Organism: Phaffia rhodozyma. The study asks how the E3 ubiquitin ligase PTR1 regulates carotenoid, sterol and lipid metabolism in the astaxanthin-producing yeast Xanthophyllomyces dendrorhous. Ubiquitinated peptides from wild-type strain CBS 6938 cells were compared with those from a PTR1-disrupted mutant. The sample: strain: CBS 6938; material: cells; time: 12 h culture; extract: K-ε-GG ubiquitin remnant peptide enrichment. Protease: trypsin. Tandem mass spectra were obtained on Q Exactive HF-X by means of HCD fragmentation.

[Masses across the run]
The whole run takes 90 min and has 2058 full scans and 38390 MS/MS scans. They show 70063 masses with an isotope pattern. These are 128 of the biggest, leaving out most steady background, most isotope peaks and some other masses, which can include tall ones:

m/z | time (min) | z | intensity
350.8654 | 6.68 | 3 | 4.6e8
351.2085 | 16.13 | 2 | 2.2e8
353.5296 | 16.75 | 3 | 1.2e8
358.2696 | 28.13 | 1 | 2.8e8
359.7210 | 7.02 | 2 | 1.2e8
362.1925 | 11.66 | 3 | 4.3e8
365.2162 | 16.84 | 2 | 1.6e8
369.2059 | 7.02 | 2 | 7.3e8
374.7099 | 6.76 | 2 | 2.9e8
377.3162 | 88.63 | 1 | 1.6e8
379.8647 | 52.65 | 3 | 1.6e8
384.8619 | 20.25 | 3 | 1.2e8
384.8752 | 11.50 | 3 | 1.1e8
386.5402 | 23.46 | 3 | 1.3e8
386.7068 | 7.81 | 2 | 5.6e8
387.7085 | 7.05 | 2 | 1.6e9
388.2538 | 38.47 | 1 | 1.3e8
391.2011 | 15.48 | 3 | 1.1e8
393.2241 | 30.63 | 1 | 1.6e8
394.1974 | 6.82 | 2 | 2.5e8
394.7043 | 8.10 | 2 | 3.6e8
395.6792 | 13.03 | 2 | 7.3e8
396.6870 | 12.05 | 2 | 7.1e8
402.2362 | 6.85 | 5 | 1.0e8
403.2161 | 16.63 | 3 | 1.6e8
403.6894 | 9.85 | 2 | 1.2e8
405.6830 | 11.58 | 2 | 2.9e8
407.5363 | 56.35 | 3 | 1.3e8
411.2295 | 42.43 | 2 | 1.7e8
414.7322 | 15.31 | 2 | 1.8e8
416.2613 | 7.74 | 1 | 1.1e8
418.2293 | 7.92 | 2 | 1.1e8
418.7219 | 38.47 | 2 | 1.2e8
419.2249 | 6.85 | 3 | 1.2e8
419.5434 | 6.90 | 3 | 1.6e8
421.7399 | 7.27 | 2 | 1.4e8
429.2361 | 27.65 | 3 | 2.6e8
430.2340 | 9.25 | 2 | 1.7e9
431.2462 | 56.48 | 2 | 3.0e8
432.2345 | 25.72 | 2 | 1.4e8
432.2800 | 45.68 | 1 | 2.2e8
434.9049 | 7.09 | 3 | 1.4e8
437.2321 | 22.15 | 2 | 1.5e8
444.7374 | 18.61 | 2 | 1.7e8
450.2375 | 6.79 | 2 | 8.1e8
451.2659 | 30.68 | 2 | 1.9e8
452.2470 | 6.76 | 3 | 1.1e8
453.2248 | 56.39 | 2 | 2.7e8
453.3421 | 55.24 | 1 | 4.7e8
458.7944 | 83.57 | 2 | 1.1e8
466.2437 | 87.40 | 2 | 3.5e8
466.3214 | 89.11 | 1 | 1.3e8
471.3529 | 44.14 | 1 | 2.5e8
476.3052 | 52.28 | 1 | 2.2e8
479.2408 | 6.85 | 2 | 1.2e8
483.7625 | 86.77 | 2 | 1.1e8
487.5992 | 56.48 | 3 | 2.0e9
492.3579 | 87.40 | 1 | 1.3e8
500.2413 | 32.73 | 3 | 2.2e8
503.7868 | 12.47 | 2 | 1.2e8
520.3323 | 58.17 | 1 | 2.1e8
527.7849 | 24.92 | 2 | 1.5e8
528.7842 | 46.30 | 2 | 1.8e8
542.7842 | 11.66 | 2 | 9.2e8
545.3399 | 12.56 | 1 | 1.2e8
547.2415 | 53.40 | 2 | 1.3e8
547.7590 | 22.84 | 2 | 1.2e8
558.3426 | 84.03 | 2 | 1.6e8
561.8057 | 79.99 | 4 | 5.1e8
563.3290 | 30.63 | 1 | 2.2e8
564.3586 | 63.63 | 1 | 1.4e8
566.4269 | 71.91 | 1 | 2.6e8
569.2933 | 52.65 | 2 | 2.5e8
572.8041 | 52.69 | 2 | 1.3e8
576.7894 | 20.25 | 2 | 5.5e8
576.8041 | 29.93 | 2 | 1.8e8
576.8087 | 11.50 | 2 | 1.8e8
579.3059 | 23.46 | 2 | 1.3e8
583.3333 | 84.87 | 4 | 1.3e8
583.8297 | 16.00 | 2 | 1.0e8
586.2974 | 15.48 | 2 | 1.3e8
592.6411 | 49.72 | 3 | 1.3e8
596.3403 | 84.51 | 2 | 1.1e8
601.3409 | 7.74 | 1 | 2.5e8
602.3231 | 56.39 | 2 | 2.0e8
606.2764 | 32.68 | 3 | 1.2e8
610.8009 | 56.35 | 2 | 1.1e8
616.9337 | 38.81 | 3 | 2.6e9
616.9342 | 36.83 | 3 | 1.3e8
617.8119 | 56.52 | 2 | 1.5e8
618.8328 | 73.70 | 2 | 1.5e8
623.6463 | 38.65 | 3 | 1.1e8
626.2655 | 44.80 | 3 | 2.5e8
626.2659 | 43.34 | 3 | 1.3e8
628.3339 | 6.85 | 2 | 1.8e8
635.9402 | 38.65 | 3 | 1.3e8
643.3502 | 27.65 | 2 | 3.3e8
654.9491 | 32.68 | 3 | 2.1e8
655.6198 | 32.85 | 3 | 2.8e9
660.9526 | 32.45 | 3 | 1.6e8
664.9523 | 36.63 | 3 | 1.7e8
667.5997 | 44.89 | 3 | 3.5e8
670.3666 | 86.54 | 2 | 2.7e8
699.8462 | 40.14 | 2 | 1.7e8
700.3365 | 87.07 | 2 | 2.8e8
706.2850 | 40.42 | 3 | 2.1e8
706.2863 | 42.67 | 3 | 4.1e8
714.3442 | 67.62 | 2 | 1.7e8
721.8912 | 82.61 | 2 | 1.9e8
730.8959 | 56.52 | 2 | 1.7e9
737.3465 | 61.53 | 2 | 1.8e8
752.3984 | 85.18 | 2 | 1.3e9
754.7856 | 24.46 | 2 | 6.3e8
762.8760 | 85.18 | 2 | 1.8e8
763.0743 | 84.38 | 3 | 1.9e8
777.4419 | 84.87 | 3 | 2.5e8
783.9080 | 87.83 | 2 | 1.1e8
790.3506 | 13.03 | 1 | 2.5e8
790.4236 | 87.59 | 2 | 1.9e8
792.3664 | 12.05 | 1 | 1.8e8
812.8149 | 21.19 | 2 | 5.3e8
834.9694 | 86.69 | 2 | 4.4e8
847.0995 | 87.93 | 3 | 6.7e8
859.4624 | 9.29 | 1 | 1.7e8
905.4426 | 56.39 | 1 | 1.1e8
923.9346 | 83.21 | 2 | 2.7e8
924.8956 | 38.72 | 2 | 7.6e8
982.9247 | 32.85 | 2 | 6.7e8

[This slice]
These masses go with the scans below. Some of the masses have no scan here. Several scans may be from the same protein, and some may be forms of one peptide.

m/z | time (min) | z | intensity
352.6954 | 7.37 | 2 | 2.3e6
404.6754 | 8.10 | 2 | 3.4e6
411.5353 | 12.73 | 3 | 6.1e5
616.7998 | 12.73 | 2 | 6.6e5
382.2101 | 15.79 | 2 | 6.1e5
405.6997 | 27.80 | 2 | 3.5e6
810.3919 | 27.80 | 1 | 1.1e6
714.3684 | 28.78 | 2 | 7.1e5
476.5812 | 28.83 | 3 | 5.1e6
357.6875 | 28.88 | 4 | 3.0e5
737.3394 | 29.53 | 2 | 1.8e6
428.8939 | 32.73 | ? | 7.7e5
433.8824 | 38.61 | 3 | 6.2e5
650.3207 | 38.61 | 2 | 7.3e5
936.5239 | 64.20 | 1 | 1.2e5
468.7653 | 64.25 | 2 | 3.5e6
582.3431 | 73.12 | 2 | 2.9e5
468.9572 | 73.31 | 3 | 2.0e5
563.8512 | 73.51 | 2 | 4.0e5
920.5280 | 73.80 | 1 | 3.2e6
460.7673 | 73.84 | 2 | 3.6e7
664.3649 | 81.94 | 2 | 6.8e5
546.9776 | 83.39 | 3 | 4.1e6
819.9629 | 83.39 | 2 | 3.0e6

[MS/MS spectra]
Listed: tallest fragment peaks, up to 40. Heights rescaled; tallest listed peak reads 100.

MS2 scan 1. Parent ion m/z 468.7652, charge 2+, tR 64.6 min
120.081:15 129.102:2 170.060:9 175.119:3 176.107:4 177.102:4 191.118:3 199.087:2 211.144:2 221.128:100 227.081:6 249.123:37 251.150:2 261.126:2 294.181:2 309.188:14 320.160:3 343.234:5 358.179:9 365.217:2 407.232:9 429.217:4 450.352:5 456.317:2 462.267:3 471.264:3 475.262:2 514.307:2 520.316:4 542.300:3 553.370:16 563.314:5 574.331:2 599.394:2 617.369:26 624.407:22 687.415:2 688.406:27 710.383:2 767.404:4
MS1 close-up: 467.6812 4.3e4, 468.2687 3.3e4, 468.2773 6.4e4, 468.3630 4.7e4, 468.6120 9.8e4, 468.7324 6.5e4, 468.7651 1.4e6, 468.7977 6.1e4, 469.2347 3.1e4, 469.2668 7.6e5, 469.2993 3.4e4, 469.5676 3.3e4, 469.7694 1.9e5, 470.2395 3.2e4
Putative IDs:
- TFAPIM(ox)LK (confidence 0.99)
From: C-1-tetrahydrofolate synthase, cytoplasmic (A0A0F7SN47, Phaffia rhodozyma)
Fragment ions:
120.081 15 Imm-F
129.102 2 y1-H2O
170.060 9 unassigned
175.119 3 unassigned
176.107 4 unassigned
177.102 4 unassigned
191.118 3 unassigned
199.087 2 unassigned
211.144 2 int. PI
221.128 100 a2
227.081 6 unassigned
249.123 37 b2
251.150 2 unassigned
261.126 2 int. IM(ox)
294.181 2 unassigned
309.188 14 y5(2+)
320.160 3 b3
343.234 5 y3-CH4SO
358.179 9 int. PIM(ox)
365.217 2 unassigned
407.232 9 y3
429.217 4 int. APIM(ox)
450.352 5 unassigned
456.317 2 y4-CH4SO
462.267 3 unassigned
471.264 3 int. PIM(ox)L
475.262 2 unassigned
514.307 2 unassigned
520.316 4 y4
542.300 3 unassigned
553.370 16 y5-CH4SO
563.314 5 unassigned
574.331 2 unassigned
599.394 2 unassigned
617.369 26 y5
624.407 22 y6-CH4SO
687.415 2 unassigned
688.406 27 y6
710.383 2 unassigned
767.404 4 unassigned

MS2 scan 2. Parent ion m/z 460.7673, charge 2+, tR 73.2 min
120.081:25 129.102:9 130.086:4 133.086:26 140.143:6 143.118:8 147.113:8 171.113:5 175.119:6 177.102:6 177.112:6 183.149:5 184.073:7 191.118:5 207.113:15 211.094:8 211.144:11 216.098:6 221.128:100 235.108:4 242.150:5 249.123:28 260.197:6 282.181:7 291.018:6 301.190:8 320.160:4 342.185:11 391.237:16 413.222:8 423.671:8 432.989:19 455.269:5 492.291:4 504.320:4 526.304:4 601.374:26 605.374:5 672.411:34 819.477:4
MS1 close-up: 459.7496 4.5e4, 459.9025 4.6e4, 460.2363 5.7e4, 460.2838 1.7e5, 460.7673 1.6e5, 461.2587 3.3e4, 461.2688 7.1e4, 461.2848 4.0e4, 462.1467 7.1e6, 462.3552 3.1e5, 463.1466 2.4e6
Against scan 1, the neutral mass is about 16.00 Da lighter. Recurring here: that scan's b2 and b3. Moved by the same mass, divided by the ion's charge: scan 1's y3 to 391.237, y4 to 504.320, y5 to 601.374, y5(2+) to 301.190, y6 to 672.411.
Putative IDs:
- TFAPIMLK (confidence 0.99)
From: C-1-tetrahydrofolate synthase, cytoplasmic (A0A0F7SN47, Phaffia rhodozyma)
Fragment ions:
120.081 25 Imm-F
129.102 9 y1-H2O
130.086 4 y1-NH3
133.086 26 unassigned
140.143 6 unassigned
143.118 8 unassigned
147.113 8 y1
171.113 5 unassigned
175.119 6 unassigned
177.102 6 unassigned
177.112 6 unassigned
183.149 5 int. PI-CO
184.073 7 unassigned
191.118 5 unassigned
207.113 15 unassigned
211.094 8 unassigned
211.144 11 int. PI
216.098 6 unassigned
221.128 100 a2
235.108 4 unassigned
242.150 5 unassigned
249.123 28 b2
260.197 6 y2
282.181 7 int. API
291.018 6 unassigned
301.190 8 y5(2+)
320.160 4 b3
342.185 11 int. PIM
391.237 16 y3
413.222 8 int. APIM
423.671 8 unassigned
432.989 19 unassigned
455.269 5 int. PIML
492.291 4 unassigned
504.320 4 y4
526.304 4 unassigned
601.374 26 y5
605.374 5 unassigned
672.411 34 y6
819.477 4 y7

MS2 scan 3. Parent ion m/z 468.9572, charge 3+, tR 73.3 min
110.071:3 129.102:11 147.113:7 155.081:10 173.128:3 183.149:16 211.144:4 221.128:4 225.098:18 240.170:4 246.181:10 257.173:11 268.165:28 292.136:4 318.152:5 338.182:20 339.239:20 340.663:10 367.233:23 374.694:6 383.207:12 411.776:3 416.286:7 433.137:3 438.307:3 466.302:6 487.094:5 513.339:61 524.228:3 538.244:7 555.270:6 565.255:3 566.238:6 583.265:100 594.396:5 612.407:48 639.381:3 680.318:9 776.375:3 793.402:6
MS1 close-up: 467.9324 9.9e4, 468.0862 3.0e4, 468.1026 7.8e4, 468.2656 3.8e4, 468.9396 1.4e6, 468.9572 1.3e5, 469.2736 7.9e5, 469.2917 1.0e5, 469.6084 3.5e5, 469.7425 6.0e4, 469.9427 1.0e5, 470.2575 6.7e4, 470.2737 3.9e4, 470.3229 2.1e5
Putative IDs:
- KITVNPLHLLEK (confidence 0.60)
From: C-1-tetrahydrofolate synthase, cytoplasmic (A0A0F7SN47, Phaffia rhodozyma), if the peptide is right
Fragment ions:
110.071 3 Imm-H
129.102 11 y1-H2O
147.113 7 y1
155.081 10 unassigned
173.128 3 unassigned
183.149 16 unassigned
211.144 4 unassigned
221.128 4 unassigned
225.098 18 unassigned
240.170 4 unassigned
246.181 10 unassigned
257.173 11 unassigned
268.165 28 unassigned
292.136 4 unassigned
318.152 5 unassigned
338.182 20 unassigned
339.239 20 unassigned
340.663 10 unassigned
367.233 23 unassigned
374.694 6 unassigned
383.207 12 unassigned
411.776 3 unassigned
416.286 7 unassigned
433.137 3 unassigned
438.307 3 unassigned
466.302 6 unassigned
487.094 5 unassigned
513.339 61 unassigned
524.228 3 unassigned
538.244 7 unassigned
555.270 6 unassigned
565.255 3 unassigned
566.238 6 unassigned
583.265 100 unassigned
594.396 5 unassigned
612.407 48 unassigned
639.381 3 y5
680.318 9 unassigned
776.375 3 unassigned
793.402 6 unassigned

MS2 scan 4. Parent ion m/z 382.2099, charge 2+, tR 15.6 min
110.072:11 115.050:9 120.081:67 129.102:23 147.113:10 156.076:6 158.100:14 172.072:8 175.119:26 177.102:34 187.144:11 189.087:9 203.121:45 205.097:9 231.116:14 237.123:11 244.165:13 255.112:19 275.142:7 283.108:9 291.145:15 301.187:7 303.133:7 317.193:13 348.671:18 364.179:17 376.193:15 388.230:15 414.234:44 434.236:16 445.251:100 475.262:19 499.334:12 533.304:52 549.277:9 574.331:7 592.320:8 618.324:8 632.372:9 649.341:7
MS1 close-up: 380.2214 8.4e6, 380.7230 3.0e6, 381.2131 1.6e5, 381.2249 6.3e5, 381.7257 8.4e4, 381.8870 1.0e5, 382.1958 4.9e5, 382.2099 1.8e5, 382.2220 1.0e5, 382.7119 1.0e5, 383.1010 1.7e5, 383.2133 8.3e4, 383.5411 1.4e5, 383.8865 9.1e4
Putative IDs:
- MVVATSR (confidence 0.95)
From: C-1-tetrahydrofolate synthase, cytoplasmic (A0A0F7SN47, Phaffia rhodozyma)
Fragment ions:
110.072 11 unassigned
115.050 9 unassigned
120.081 67 unassigned
129.102 23 unassigned
147.113 10 unassigned
156.076 6 unassigned
158.100 14 unassigned
172.072 8 unassigned
175.119 26 y1
177.102 34 unassigned
187.144 11 unassigned
189.087 9 unassigned
203.121 45 a2
205.097 9 unassigned
231.116 14 b2
237.123 11 unassigned
244.165 13 unassigned
255.112 19 unassigned
275.142 7 unassigned
283.108 9 unassigned
291.145 15 unassigned
301.187 7 unassigned
303.133 7 unassigned
317.193 13 unassigned
348.671 18 unassigned
364.179 17 unassigned
376.193 15 unassigned
388.230 15 unassigned
414.234 44 unassigned
434.236 16 y4
445.251 100 unassigned
475.262 19 unassigned
499.334 12 unassigned
533.304 52 y5
549.277 9 unassigned
574.331 7 unassigned
592.320 8 unassigned
618.324 8 unassigned
632.372 9 y6
649.341 7 unassigned

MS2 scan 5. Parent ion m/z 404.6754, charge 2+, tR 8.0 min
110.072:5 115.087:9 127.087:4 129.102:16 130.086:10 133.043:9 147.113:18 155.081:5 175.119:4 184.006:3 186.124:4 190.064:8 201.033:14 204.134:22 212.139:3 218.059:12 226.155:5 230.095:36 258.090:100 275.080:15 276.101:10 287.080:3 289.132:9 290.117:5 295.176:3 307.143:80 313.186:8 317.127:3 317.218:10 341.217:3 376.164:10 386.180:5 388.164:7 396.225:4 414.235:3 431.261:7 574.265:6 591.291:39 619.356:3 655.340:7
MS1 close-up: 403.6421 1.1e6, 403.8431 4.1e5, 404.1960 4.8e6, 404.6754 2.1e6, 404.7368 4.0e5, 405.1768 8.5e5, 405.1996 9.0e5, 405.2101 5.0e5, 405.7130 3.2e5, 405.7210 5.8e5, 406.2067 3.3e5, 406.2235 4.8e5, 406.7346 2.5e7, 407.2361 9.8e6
Putative IDs:
- GC(cam)C(cam)NLGK (confidence 0.99)
From: C-1-tetrahydrofolate synthase, cytoplasmic (A0A0F7SN47, Phaffia rhodozyma)
Fragment ions:
110.072 5 unassigned
115.087 9 unassigned
127.087 4 unassigned
129.102 16 y1-H2O
130.086 10 y1-NH3
133.043 9 Imm-C(cam)
147.113 18 y1
155.081 5 unassigned
175.119 4 unassigned
184.006 3 unassigned
186.124 4 y2-H2O
190.064 8 a2
201.033 14 unassigned
204.134 22 y2
212.139 3 unassigned
218.059 12 b2
226.155 5 unassigned
230.095 36 unassigned
258.090 100 unassigned
275.080 15 unassigned
276.101 10 unassigned
287.080 3 unassigned
289.132 9 unassigned
290.117 5 unassigned
295.176 3 unassigned
307.143 80 unassigned
313.186 8 unassigned
317.127 3 unassigned
317.218 10 y3
341.217 3 unassigned
376.164 10 y6(2+)
386.180 5 unassigned
388.164 7 int. C(cam)NL
396.225 4 unassigned
414.235 3 y4-NH3
431.261 7 y4
574.265 6 y5-NH3
591.291 39 y5
619.356 3 unassigned
655.340 7 unassigned

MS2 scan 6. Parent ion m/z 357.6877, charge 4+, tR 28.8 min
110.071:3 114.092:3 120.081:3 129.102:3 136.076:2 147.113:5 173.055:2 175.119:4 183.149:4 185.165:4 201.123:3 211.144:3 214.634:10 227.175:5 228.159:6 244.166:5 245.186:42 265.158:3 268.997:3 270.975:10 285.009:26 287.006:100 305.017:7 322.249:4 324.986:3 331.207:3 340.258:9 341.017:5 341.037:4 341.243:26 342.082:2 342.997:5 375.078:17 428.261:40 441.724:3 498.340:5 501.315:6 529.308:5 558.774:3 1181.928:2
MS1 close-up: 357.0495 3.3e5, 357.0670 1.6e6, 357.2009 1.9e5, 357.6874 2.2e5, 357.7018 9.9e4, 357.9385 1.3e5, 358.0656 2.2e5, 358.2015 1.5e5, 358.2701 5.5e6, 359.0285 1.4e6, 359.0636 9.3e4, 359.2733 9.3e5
Putative IDs:
- TPLSFSHEPERK (confidence 0.90)
From: C-1-tetrahydrofolate synthase, cytoplasmic (A0A0F7SN47, Phaffia rhodozyma)
Fragment ions:
110.071 3 Imm-H
114.092 3 unassigned
120.081 3 Imm-F
129.102 3 y1-H2O
136.076 2 unassigned
147.113 5 y1
173.055 2 unassigned
175.119 4 unassigned
183.149 4 unassigned
185.165 4 unassigned
201.123 3 unassigned
211.144 3 unassigned
214.634 10 unassigned
227.175 5 unassigned
228.159 6 unassigned
244.166 5 unassigned
245.186 42 unassigned
265.158 3 y4(2+)
268.997 3 unassigned
270.975 10 unassigned
285.009 26 unassigned
287.006 100 unassigned
305.017 7 unassigned
322.249 4 unassigned
324.986 3 unassigned
331.207 3 unassigned
340.258 9 unassigned
341.017 5 unassigned
341.037 4 unassigned
341.243 26 unassigned
342.082 2 unassigned
342.997 5 unassigned
375.078 17 unassigned
428.261 40 unassigned
441.724 3 y7(2+)
498.340 5 unassigned
501.315 6 unassigned
529.308 5 y4
558.774 3 y9(2+)
1181.928 2 unassigned

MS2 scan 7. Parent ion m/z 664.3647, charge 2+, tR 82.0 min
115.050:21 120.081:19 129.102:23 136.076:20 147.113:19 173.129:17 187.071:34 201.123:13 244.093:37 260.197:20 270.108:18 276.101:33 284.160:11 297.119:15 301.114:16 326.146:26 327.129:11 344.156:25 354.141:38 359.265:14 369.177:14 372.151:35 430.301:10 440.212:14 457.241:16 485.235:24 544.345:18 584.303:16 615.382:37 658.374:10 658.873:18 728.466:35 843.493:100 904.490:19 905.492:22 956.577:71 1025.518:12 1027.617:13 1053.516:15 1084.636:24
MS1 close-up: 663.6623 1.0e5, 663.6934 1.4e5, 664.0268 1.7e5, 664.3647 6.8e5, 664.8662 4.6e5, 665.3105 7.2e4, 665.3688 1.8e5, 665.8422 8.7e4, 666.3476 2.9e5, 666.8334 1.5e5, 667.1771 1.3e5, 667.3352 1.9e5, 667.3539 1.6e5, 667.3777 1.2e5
Putative IDs:
- GGEGAIDLANAVIK (confidence 0.99)
From: C-1-tetrahydrofolate synthase, cytoplasmic (A0A0F7SN47, Phaffia rhodozyma)
Fragment ions:
115.050 21 b2
120.081 19 unassigned
129.102 23 y1-H2O
136.076 20 unassigned
147.113 19 y1
173.129 17 unassigned
187.071 34 int. GE
201.123 13 unassigned
244.093 37 b3
260.197 20 y2
270.108 18 unassigned
276.101 33 unassigned
284.160 11 unassigned
297.119 15 unassigned
301.114 16 b4
326.146 26 unassigned
327.129 11 unassigned
344.156 25 a5
354.141 38 b5-H2O
359.265 14 y3
369.177 14 unassigned
372.151 35 b5
430.301 10 y4
440.212 14 unassigned
457.241 16 a6
485.235 24 b6
544.345 18 y5
584.303 16 unassigned
615.382 37 y6
658.374 10 unassigned
658.873 18 unassigned
728.466 35 y7
843.493 100 y8
904.490 19 unassigned
905.492 22 unassigned
956.577 71 y9
1025.518 12 unassigned
1027.617 13 y10
1053.516 15 unassigned
1084.636 24 y11

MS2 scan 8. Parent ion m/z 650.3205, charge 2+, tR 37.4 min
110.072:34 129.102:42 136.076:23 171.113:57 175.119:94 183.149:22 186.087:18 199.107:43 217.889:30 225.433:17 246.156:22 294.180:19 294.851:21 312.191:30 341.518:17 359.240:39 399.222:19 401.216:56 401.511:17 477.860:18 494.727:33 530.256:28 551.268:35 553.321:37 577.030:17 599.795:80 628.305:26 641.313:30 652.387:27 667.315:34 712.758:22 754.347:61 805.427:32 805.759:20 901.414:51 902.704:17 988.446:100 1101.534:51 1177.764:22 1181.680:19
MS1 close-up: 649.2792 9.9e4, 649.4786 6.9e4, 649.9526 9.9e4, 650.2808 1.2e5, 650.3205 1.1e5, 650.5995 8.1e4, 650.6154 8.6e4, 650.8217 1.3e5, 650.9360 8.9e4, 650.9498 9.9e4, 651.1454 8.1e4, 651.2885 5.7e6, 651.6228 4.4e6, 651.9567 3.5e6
Putative IDs:
- TPLSFSHEPER (confidence 0.99)
From: C-1-tetrahydrofolate synthase, cytoplasmic (A0A0F7SN47, Phaffia rhodozyma)
Fragment ions:
110.072 34 Imm-H
129.102 42 unassigned
136.076 23 unassigned
171.113 57 a2
175.119 94 y1
183.149 22 unassigned
186.087 18 unassigned
199.107 43 b2
217.889 30 unassigned
225.433 17 unassigned
246.156 22 unassigned
294.180 19 b3-H2O
294.851 21 unassigned
312.191 30 b3
341.518 17 unassigned
359.240 39 unassigned
399.222 19 b4
401.216 56 y3
401.511 17 unassigned
477.860 18 unassigned
494.727 33 y8(2+)
530.256 28 y4
551.268 35 y9(2+)
553.321 37 unassigned
577.030 17 unassigned
599.795 80 y10(2+)
628.305 26 unassigned
641.313 30 precursor-H2O(2+)
652.387 27 unassigned
667.315 34 y5
712.758 22 unassigned
754.347 61 y6
805.427 32 unassigned
805.759 20 unassigned
901.414 51 y7
902.704 17 unassigned
988.446 100 y8
1101.534 51 y9
1177.764 22 unassigned
1181.680 19 unassigned

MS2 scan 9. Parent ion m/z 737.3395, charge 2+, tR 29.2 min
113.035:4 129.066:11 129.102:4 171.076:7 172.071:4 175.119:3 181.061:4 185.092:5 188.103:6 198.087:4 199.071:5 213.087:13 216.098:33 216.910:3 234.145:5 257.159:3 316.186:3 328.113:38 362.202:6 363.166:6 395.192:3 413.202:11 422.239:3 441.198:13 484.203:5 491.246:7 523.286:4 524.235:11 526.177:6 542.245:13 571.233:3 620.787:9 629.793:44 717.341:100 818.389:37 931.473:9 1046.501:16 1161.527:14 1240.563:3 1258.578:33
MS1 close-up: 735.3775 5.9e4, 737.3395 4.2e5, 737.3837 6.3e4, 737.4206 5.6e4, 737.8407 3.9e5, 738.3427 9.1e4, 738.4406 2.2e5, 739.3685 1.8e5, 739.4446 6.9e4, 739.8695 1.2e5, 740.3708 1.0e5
Putative IDs:
- TNPDDLTPEEQSK (confidence 0.99)
From: C-1-tetrahydrofolate synthase, cytoplasmic (A0A0F7SN47, Phaffia rhodozyma)
Fragment ions:
113.035 4 unassigned
129.066 11 unassigned
129.102 4 y1-H2O
171.076 7 unassigned
172.071 4 unassigned
175.119 3 unassigned
181.061 4 unassigned
185.092 5 int. PD-CO
188.103 6 a2
198.087 4 b2-H2O
199.071 5 b2-NH3
213.087 13 int. PD
216.098 33 b2
216.910 3 unassigned
234.145 5 y2
257.159 3 unassigned
316.186 3 unassigned
328.113 38 int. PDD
362.202 6 y3
363.166 6 unassigned
395.192 3 unassigned
413.202 11 unassigned
422.239 3 unassigned
441.198 13 int. PDDL
484.203 5 int. PEEQ
491.246 7 y4
523.286 4 unassigned
524.235 11 unassigned
526.177 6 b5-NH3
542.245 13 int. PDDLT
571.233 3 int. PEEQS
620.787 9 y11-H2O(2+)
629.793 44 y11(2+)
717.341 100 y6
818.389 37 y7
931.473 9 y8
1046.501 16 y9
1161.527 14 y10
1240.563 3 y11-H2O
1258.578 33 y11

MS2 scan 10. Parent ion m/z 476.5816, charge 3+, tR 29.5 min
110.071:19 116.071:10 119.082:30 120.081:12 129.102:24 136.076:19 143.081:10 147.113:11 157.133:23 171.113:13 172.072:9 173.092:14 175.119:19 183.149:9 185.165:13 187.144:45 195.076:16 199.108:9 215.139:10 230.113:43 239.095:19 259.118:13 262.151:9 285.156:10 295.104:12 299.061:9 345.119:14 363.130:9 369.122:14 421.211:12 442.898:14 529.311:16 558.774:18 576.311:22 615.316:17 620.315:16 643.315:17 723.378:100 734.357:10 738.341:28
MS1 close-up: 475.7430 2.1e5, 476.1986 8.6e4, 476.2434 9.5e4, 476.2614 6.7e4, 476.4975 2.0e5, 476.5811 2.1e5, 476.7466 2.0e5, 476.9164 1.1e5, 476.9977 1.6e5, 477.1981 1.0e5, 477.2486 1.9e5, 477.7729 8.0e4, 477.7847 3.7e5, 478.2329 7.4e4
Same neutral mass as scan 6, at another charge. Recurring here: that scan's y1, y4 and y9(2+).
Putative IDs:
- TPLSFSHEPERK (confidence 0.90)
From: C-1-tetrahydrofolate synthase, cytoplasmic (A0A0F7SN47, Phaffia rhodozyma)
Fragment ions:
110.071 19 Imm-H
116.071 10 unassigned
119.082 30 unassigned
120.081 12 Imm-F
129.102 24 y1-H2O
136.076 19 unassigned
143.081 10 unassigned
147.113 11 y1
157.133 23 unassigned
171.113 13 a2
172.072 9 unassigned
173.092 14 unassigned
175.119 19 unassigned
183.149 9 unassigned
185.165 13 unassigned
187.144 45 unassigned
195.076 16 unassigned
199.108 9 b2
215.139 10 unassigned
230.113 43 unassigned
239.095 19 unassigned
259.118 13 unassigned
262.151 9 unassigned
285.156 10 unassigned
295.104 12 unassigned
299.061 9 unassigned
345.119 14 unassigned
363.130 9 unassigned
369.122 14 unassigned
421.211 12 unassigned
442.898 14 y11(3+)
529.311 16 y4
558.774 18 y9(2+)
576.311 22 unassigned
615.316 17 y10(2+)
620.315 16 unassigned
643.315 17 unassigned
723.378 100 unassigned
734.357 10 unassigned
738.341 28 unassigned

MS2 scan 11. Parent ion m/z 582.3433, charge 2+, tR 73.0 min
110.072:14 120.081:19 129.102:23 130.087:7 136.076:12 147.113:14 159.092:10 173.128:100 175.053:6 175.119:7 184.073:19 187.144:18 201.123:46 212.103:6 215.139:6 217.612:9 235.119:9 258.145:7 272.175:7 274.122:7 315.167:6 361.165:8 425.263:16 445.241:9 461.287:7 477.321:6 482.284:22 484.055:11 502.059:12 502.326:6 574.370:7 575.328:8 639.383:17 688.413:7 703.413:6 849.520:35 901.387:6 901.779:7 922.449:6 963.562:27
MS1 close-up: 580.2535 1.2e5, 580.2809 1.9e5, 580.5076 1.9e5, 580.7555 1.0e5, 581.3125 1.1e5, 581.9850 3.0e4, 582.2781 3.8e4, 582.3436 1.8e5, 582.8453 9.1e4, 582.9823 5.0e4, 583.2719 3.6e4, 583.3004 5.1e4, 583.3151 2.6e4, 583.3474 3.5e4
Putative IDs:
- TVNPLHLLEK (confidence 0.99)
From: C-1-tetrahydrofolate synthase, cytoplasmic (A0A0F7SN47, Phaffia rhodozyma)
Fragment ions:
110.072 14 Imm-H
120.081 19 unassigned
129.102 23 y1-H2O
130.087 7 y1-NH3
136.076 12 unassigned
147.113 14 y1
159.092 10 unassigned
173.128 100 a2
175.053 6 unassigned
175.119 7 unassigned
184.073 19 unassigned
187.144 18 unassigned
201.123 46 b2
212.103 6 int. NP
215.139 6 unassigned
217.612 9 unassigned
235.119 9 unassigned
258.145 7 y2-H2O
272.175 7 unassigned
274.122 7 unassigned
315.167 6 b3
361.165 8 unassigned
425.263 16 y7(2+)
445.241 9 unassigned
461.287 7 int. PLHL
477.321 6 int. LHLL
482.284 22 y8(2+)
484.055 11 unassigned
502.059 12 unassigned
502.326 6 y4
574.370 7 int. PLHLL
575.328 8 unassigned
639.383 17 y5
688.413 7 unassigned
703.413 6 int. PLHLLE
849.520 35 y7
901.387 6 unassigned
901.779 7 unassigned
922.449 6 unassigned
963.562 27 y8

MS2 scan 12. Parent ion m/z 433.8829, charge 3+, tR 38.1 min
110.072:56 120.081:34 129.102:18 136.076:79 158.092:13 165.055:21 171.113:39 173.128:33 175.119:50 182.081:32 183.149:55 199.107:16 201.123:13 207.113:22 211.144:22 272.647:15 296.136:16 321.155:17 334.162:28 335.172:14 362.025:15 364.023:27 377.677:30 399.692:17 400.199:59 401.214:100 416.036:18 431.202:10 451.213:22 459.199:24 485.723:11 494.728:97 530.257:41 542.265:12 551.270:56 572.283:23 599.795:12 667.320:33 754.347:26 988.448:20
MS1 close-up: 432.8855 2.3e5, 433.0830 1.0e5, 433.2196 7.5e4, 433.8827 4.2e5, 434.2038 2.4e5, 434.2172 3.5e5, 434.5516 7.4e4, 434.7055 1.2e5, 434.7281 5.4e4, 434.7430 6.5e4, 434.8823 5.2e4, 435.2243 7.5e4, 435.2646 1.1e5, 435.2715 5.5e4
Same neutral mass as scan 8, in a different charge state. Recurring here: that scan's y3, y4, y5, y6, y8, y8(2+), y9(2+) and y10(2+).
Putative IDs:
- TPLSFSHEPER (confidence 0.99)
From: C-1-tetrahydrofolate synthase, cytoplasmic (A0A0F7SN47, Phaffia rhodozyma)
Fragment ions:
110.072 56 Imm-H
120.081 34 Imm-F
129.102 18 unassigned
136.076 79 unassigned
158.092 13 y1-NH3
165.055 21 unassigned
171.113 39 a2
173.128 33 int. LS-CO
175.119 50 y1
182.081 32 unassigned
183.149 55 int. PL-CO
199.107 16 b2
201.123 13 int. LS
207.113 22 unassigned
211.144 22 int. PL
272.647 15 unassigned
296.136 16 unassigned
321.155 17 unassigned
334.162 28 y5(2+)
335.172 14 unassigned
362.025 15 unassigned
364.023 27 unassigned
377.677 30 y6(2+)
399.692 17 unassigned
400.199 59 y10(3+)
401.214 100 y3
416.036 18 unassigned
431.202 10 unassigned
451.213 22 y7(2+)
459.199 24 int. SFSH
485.723 11 y8-H2O(2+)
494.728 97 y8(2+)
530.257 41 y4
542.265 12 y9-H2O(2+)
551.270 56 y9(2+)
572.283 23 unassigned
599.795 12 y10(2+)
667.320 33 y5
754.347 26 y6
988.448 20 y8

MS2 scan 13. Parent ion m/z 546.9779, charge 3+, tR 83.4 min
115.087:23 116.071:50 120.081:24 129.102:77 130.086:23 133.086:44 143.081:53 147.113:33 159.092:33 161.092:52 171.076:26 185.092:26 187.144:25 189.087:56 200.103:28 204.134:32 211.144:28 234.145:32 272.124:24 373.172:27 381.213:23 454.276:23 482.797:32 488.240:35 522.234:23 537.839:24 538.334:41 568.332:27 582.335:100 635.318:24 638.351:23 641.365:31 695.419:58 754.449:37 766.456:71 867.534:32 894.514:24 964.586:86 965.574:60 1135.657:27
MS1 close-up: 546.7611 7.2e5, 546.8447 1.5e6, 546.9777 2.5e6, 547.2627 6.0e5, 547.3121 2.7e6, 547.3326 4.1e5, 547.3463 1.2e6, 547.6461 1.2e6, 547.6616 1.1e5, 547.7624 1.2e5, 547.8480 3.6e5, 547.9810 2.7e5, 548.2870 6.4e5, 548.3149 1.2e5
Putative IDs:
- STTTIGLAQALGAHLGK (confidence 0.99)
From: C-1-tetrahydrofolate synthase, cytoplasmic (A0A0F7SN47, Phaffia rhodozyma)
Fragment ions:
115.087 23 unassigned
116.071 50 unassigned
120.081 24 unassigned
129.102 77 y1-H2O
130.086 23 y1-NH3
133.086 44 unassigned
143.081 53 unassigned
147.113 33 y1
159.092 33 unassigned
161.092 52 a2
171.076 26 b2-H2O
185.092 26 unassigned
187.144 25 unassigned
189.087 56 b2
200.103 28 unassigned
204.134 32 y2
211.144 28 unassigned
234.145 32 unassigned
272.124 24 b3-H2O
373.172 27 b4-H2O
381.213 23 unassigned
454.276 23 y4
482.797 32 unassigned
488.240 35 unassigned
522.234 23 unassigned
537.839 24 unassigned
538.334 41 unassigned
568.332 27 y12(2+)
582.335 100 y6
635.318 24 unassigned
638.351 23 unassigned
641.365 31 unassigned
695.419 58 y7
754.449 37 unassigned
766.456 71 y8
867.534 32 unassigned
894.514 24 y9
964.586 86 unassigned
965.574 60 unassigned
1135.657 27 y12
Probably co-isolated: KPLILFFSK [z=2] - y2 234.145 | y3 381.213 | y5 641.365 | y6 754.449 | y7 867.534 | y8 964.586

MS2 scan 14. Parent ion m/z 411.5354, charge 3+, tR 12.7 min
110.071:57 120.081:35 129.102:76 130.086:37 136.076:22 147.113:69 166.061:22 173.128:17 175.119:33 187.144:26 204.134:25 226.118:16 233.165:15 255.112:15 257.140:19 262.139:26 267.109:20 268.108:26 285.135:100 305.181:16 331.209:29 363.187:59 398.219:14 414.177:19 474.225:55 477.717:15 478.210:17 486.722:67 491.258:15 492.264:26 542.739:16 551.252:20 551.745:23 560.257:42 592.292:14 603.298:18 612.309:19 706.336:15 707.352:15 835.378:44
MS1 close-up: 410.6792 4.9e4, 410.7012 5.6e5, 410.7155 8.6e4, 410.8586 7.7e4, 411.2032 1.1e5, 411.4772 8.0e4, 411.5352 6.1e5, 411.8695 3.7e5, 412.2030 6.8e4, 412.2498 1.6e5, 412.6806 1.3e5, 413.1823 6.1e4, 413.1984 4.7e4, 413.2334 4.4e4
Putative IDs:
- IFHENTQTDK (confidence 0.99)
From: C-1-tetrahydrofolate synthase, cytoplasmic (A0A0F7SN47, Phaffia rhodozyma)
Fragment ions:
110.071 57 Imm-H
120.081 35 Imm-F
129.102 76 y1-H2O
130.086 37 y1-NH3
136.076 22 unassigned
147.113 69 y1
166.061 22 unassigned
173.128 17 unassigned
175.119 33 unassigned
187.144 26 unassigned
204.134 25 unassigned
226.118 16 unassigned
233.165 15 a2
255.112 15 unassigned
257.140 19 int. FH-CO
262.139 26 y2
267.109 20 int. HE
268.108 26 unassigned
285.135 100 int. FH
305.181 16 unassigned
331.209 29 unassigned
363.187 59 y3
398.219 14 b3
414.177 19 int. FHE
474.225 55 unassigned
477.717 15 b8-NH3(2+)
478.210 17 y8-NH3(2+)
486.722 67 y8(2+)
491.258 15 unassigned
492.264 26 unassigned
542.739 16 unassigned
551.252 20 y9-H2O(2+)
551.745 23 y9-NH3(2+)
560.257 42 y9(2+)
592.292 14 y5
603.298 18 unassigned
612.309 19 unassigned
706.336 15 y6
707.352 15 unassigned
835.378 44 y7

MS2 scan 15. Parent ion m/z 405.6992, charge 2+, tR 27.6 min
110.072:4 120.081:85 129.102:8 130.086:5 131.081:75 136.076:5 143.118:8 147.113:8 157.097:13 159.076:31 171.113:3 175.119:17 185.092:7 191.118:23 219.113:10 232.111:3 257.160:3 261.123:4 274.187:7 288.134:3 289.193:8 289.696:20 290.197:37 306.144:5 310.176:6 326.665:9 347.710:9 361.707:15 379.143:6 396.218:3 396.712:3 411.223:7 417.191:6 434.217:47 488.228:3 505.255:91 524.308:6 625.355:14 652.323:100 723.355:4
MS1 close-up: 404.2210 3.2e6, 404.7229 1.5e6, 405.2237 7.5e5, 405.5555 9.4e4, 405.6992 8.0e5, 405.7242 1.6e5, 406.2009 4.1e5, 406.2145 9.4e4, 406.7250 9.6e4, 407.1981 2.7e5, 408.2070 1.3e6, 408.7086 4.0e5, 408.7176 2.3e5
Putative IDs:
- SAFAC(cam)VR (confidence 0.99)
From: C-1-tetrahydrofolate synthase, cytoplasmic (A0A0F7SN47, Phaffia rhodozyma)
Fragment ions:
110.072 4 unassigned
120.081 85 Imm-F
129.102 8 unassigned
130.086 5 unassigned
131.081 75 a2
136.076 5 unassigned
143.118 8 unassigned
147.113 8 unassigned
157.097 13 unassigned
159.076 31 b2
171.113 3 unassigned
175.119 17 y1
185.092 7 unassigned
191.118 23 int. AF-CO
219.113 10 int. AF
232.111 3 unassigned
257.160 3 y2-NH3
261.123 4 unassigned
274.187 7 y2
288.134 3 b3-H2O
289.193 8 unassigned
289.696 20 unassigned
290.197 37 unassigned
306.144 5 b3
310.176 6 unassigned
326.665 9 y5(2+)
347.710 9 unassigned
361.707 15 unassigned
379.143 6 int. FAC(cam)
396.218 3 unassigned
396.712 3 unassigned
411.223 7 unassigned
417.191 6 y3-NH3
434.217 47 y3
488.228 3 y4-NH3
505.255 91 y4
524.308 6 unassigned
625.355 14 unassigned
652.323 100 y5
723.355 4 y6

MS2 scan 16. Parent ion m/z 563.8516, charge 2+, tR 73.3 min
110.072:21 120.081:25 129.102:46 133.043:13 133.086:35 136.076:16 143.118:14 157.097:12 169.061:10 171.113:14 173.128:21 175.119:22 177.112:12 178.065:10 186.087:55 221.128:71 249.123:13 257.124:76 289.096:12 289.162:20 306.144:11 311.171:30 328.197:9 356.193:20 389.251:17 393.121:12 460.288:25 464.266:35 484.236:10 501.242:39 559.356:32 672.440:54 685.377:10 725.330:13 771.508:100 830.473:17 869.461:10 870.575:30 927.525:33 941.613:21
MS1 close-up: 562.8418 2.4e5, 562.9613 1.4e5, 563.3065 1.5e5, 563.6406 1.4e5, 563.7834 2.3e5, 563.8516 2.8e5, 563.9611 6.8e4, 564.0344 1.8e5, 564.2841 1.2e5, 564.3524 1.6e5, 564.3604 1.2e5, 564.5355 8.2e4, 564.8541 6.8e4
Putative IDs:
- ANAVVLVATIR (confidence 0.99)
From: C-1-tetrahydrofolate synthase, cytoplasmic (A0A0F7SN47, Phaffia rhodozyma)
Fragment ions:
110.072 21 unassigned
120.081 25 unassigned
129.102 46 unassigned
133.043 13 unassigned
133.086 35 unassigned
136.076 16 unassigned
143.118 14 int. AV-CO
157.097 12 unassigned
169.061 10 b2-NH3
171.113 14 int. AV
173.128 21 unassigned
175.119 22 y1
177.112 12 unassigned
178.065 10 unassigned
186.087 55 b2
221.128 71 unassigned
249.123 13 unassigned
257.124 76 b3
289.096 12 unassigned
289.162 20 unassigned
306.144 11 unassigned
311.171 30 unassigned
328.197 9 a4
356.193 20 b4
389.251 17 y3
393.121 12 unassigned
460.288 25 y4
464.266 35 unassigned
484.236 10 unassigned
501.242 39 unassigned
559.356 32 y5
672.440 54 y6
685.377 10 unassigned
725.330 13 unassigned
771.508 100 y7
830.473 17 unassigned
869.461 10 unassigned
870.575 30 y8
927.525 33 unassigned
941.613 21 y9

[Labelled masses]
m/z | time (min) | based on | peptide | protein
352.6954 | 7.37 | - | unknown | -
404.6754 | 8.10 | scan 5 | GC(cam)C(cam)NLGK | C-1-tetrahydrofolate synthase, cytoplasmic (A0A0F7SN47)
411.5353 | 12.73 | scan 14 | IFHENTQTDK | C-1-tetrahydrofolate synthase, cytoplasmic (A0A0F7SN47)
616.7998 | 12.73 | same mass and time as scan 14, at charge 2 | IFHENTQTDK | C-1-tetrahydrofolate synthase, cytoplasmic (A0A0F7SN47)
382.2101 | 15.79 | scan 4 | MVVATSR | C-1-tetrahydrofolate synthase, cytoplasmic (A0A0F7SN47)
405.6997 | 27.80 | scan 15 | SAFAC(cam)VR | C-1-tetrahydrofolate synthase, cytoplasmic (A0A0F7SN47)
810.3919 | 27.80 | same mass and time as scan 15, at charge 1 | SAFAC(cam)VR | C-1-tetrahydrofolate synthase, cytoplasmic (A0A0F7SN47)
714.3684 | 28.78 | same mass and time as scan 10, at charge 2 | TPLSFSHEPERK | C-1-tetrahydrofolate synthase, cytoplasmic (A0A0F7SN47)
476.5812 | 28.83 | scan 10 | TPLSFSHEPERK | C-1-tetrahydrofolate synthase, cytoplasmic (A0A0F7SN47)
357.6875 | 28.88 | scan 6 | TPLSFSHEPERK | C-1-tetrahydrofolate synthase, cytoplasmic (A0A0F7SN47)
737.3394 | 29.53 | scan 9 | TNPDDLTPEEQSK | C-1-tetrahydrofolate synthase, cytoplasmic (A0A0F7SN47)
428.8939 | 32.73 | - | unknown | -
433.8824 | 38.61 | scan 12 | TPLSFSHEPER | C-1-tetrahydrofolate synthase, cytoplasmic (A0A0F7SN47)
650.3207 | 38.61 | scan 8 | TPLSFSHEPER | C-1-tetrahydrofolate synthase, cytoplasmic (A0A0F7SN47)
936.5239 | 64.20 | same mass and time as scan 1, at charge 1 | TFAPIM(ox)LK | C-1-tetrahydrofolate synthase, cytoplasmic (A0A0F7SN47)
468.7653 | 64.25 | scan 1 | TFAPIM(ox)LK | C-1-tetrahydrofolate synthase, cytoplasmic (A0A0F7SN47)
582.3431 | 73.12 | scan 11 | TVNPLHLLEK | C-1-tetrahydrofolate synthase, cytoplasmic (A0A0F7SN47)
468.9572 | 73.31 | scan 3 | KITVNPLHLLEK (uncertain) | C-1-tetrahydrofolate synthase, cytoplasmic (A0A0F7SN47), if the peptide is right
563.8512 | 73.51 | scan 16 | ANAVVLVATIR | C-1-tetrahydrofolate synthase, cytoplasmic (A0A0F7SN47)
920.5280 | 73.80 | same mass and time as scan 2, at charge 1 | TFAPIMLK | C-1-tetrahydrofolate synthase, cytoplasmic (A0A0F7SN47)
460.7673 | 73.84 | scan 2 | TFAPIMLK | C-1-tetrahydrofolate synthase, cytoplasmic (A0A0F7SN47)
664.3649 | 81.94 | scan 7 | GGEGAIDLANAVIK | C-1-tetrahydrofolate synthase, cytoplasmic (A0A0F7SN47)
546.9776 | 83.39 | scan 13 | STTTIGLAQALGAHLGK | C-1-tetrahydrofolate synthase, cytoplasmic (A0A0F7SN47)
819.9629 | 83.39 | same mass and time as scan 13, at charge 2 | STTTIGLAQALGAHLGK | C-1-tetrahydrofolate synthase, cytoplasmic (A0A0F7SN47)

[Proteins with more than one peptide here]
- Scans 1, 2, 4, 5, 6, 7, 8, 9, 10, 11, 12, 13, 14, 15 and 16: 12 peptides of C-1-tetrahydrofolate synthase, cytoplasmic (A0A0F7SN47, Phaffia rhodozyma). These scans cover residues 323-332, 404-427, 481-490, 505-512, 522-534, 606-612, 717-727, 759-765, 816-829 and 892-903 of its 986 residues. Scan 3 may belong here too.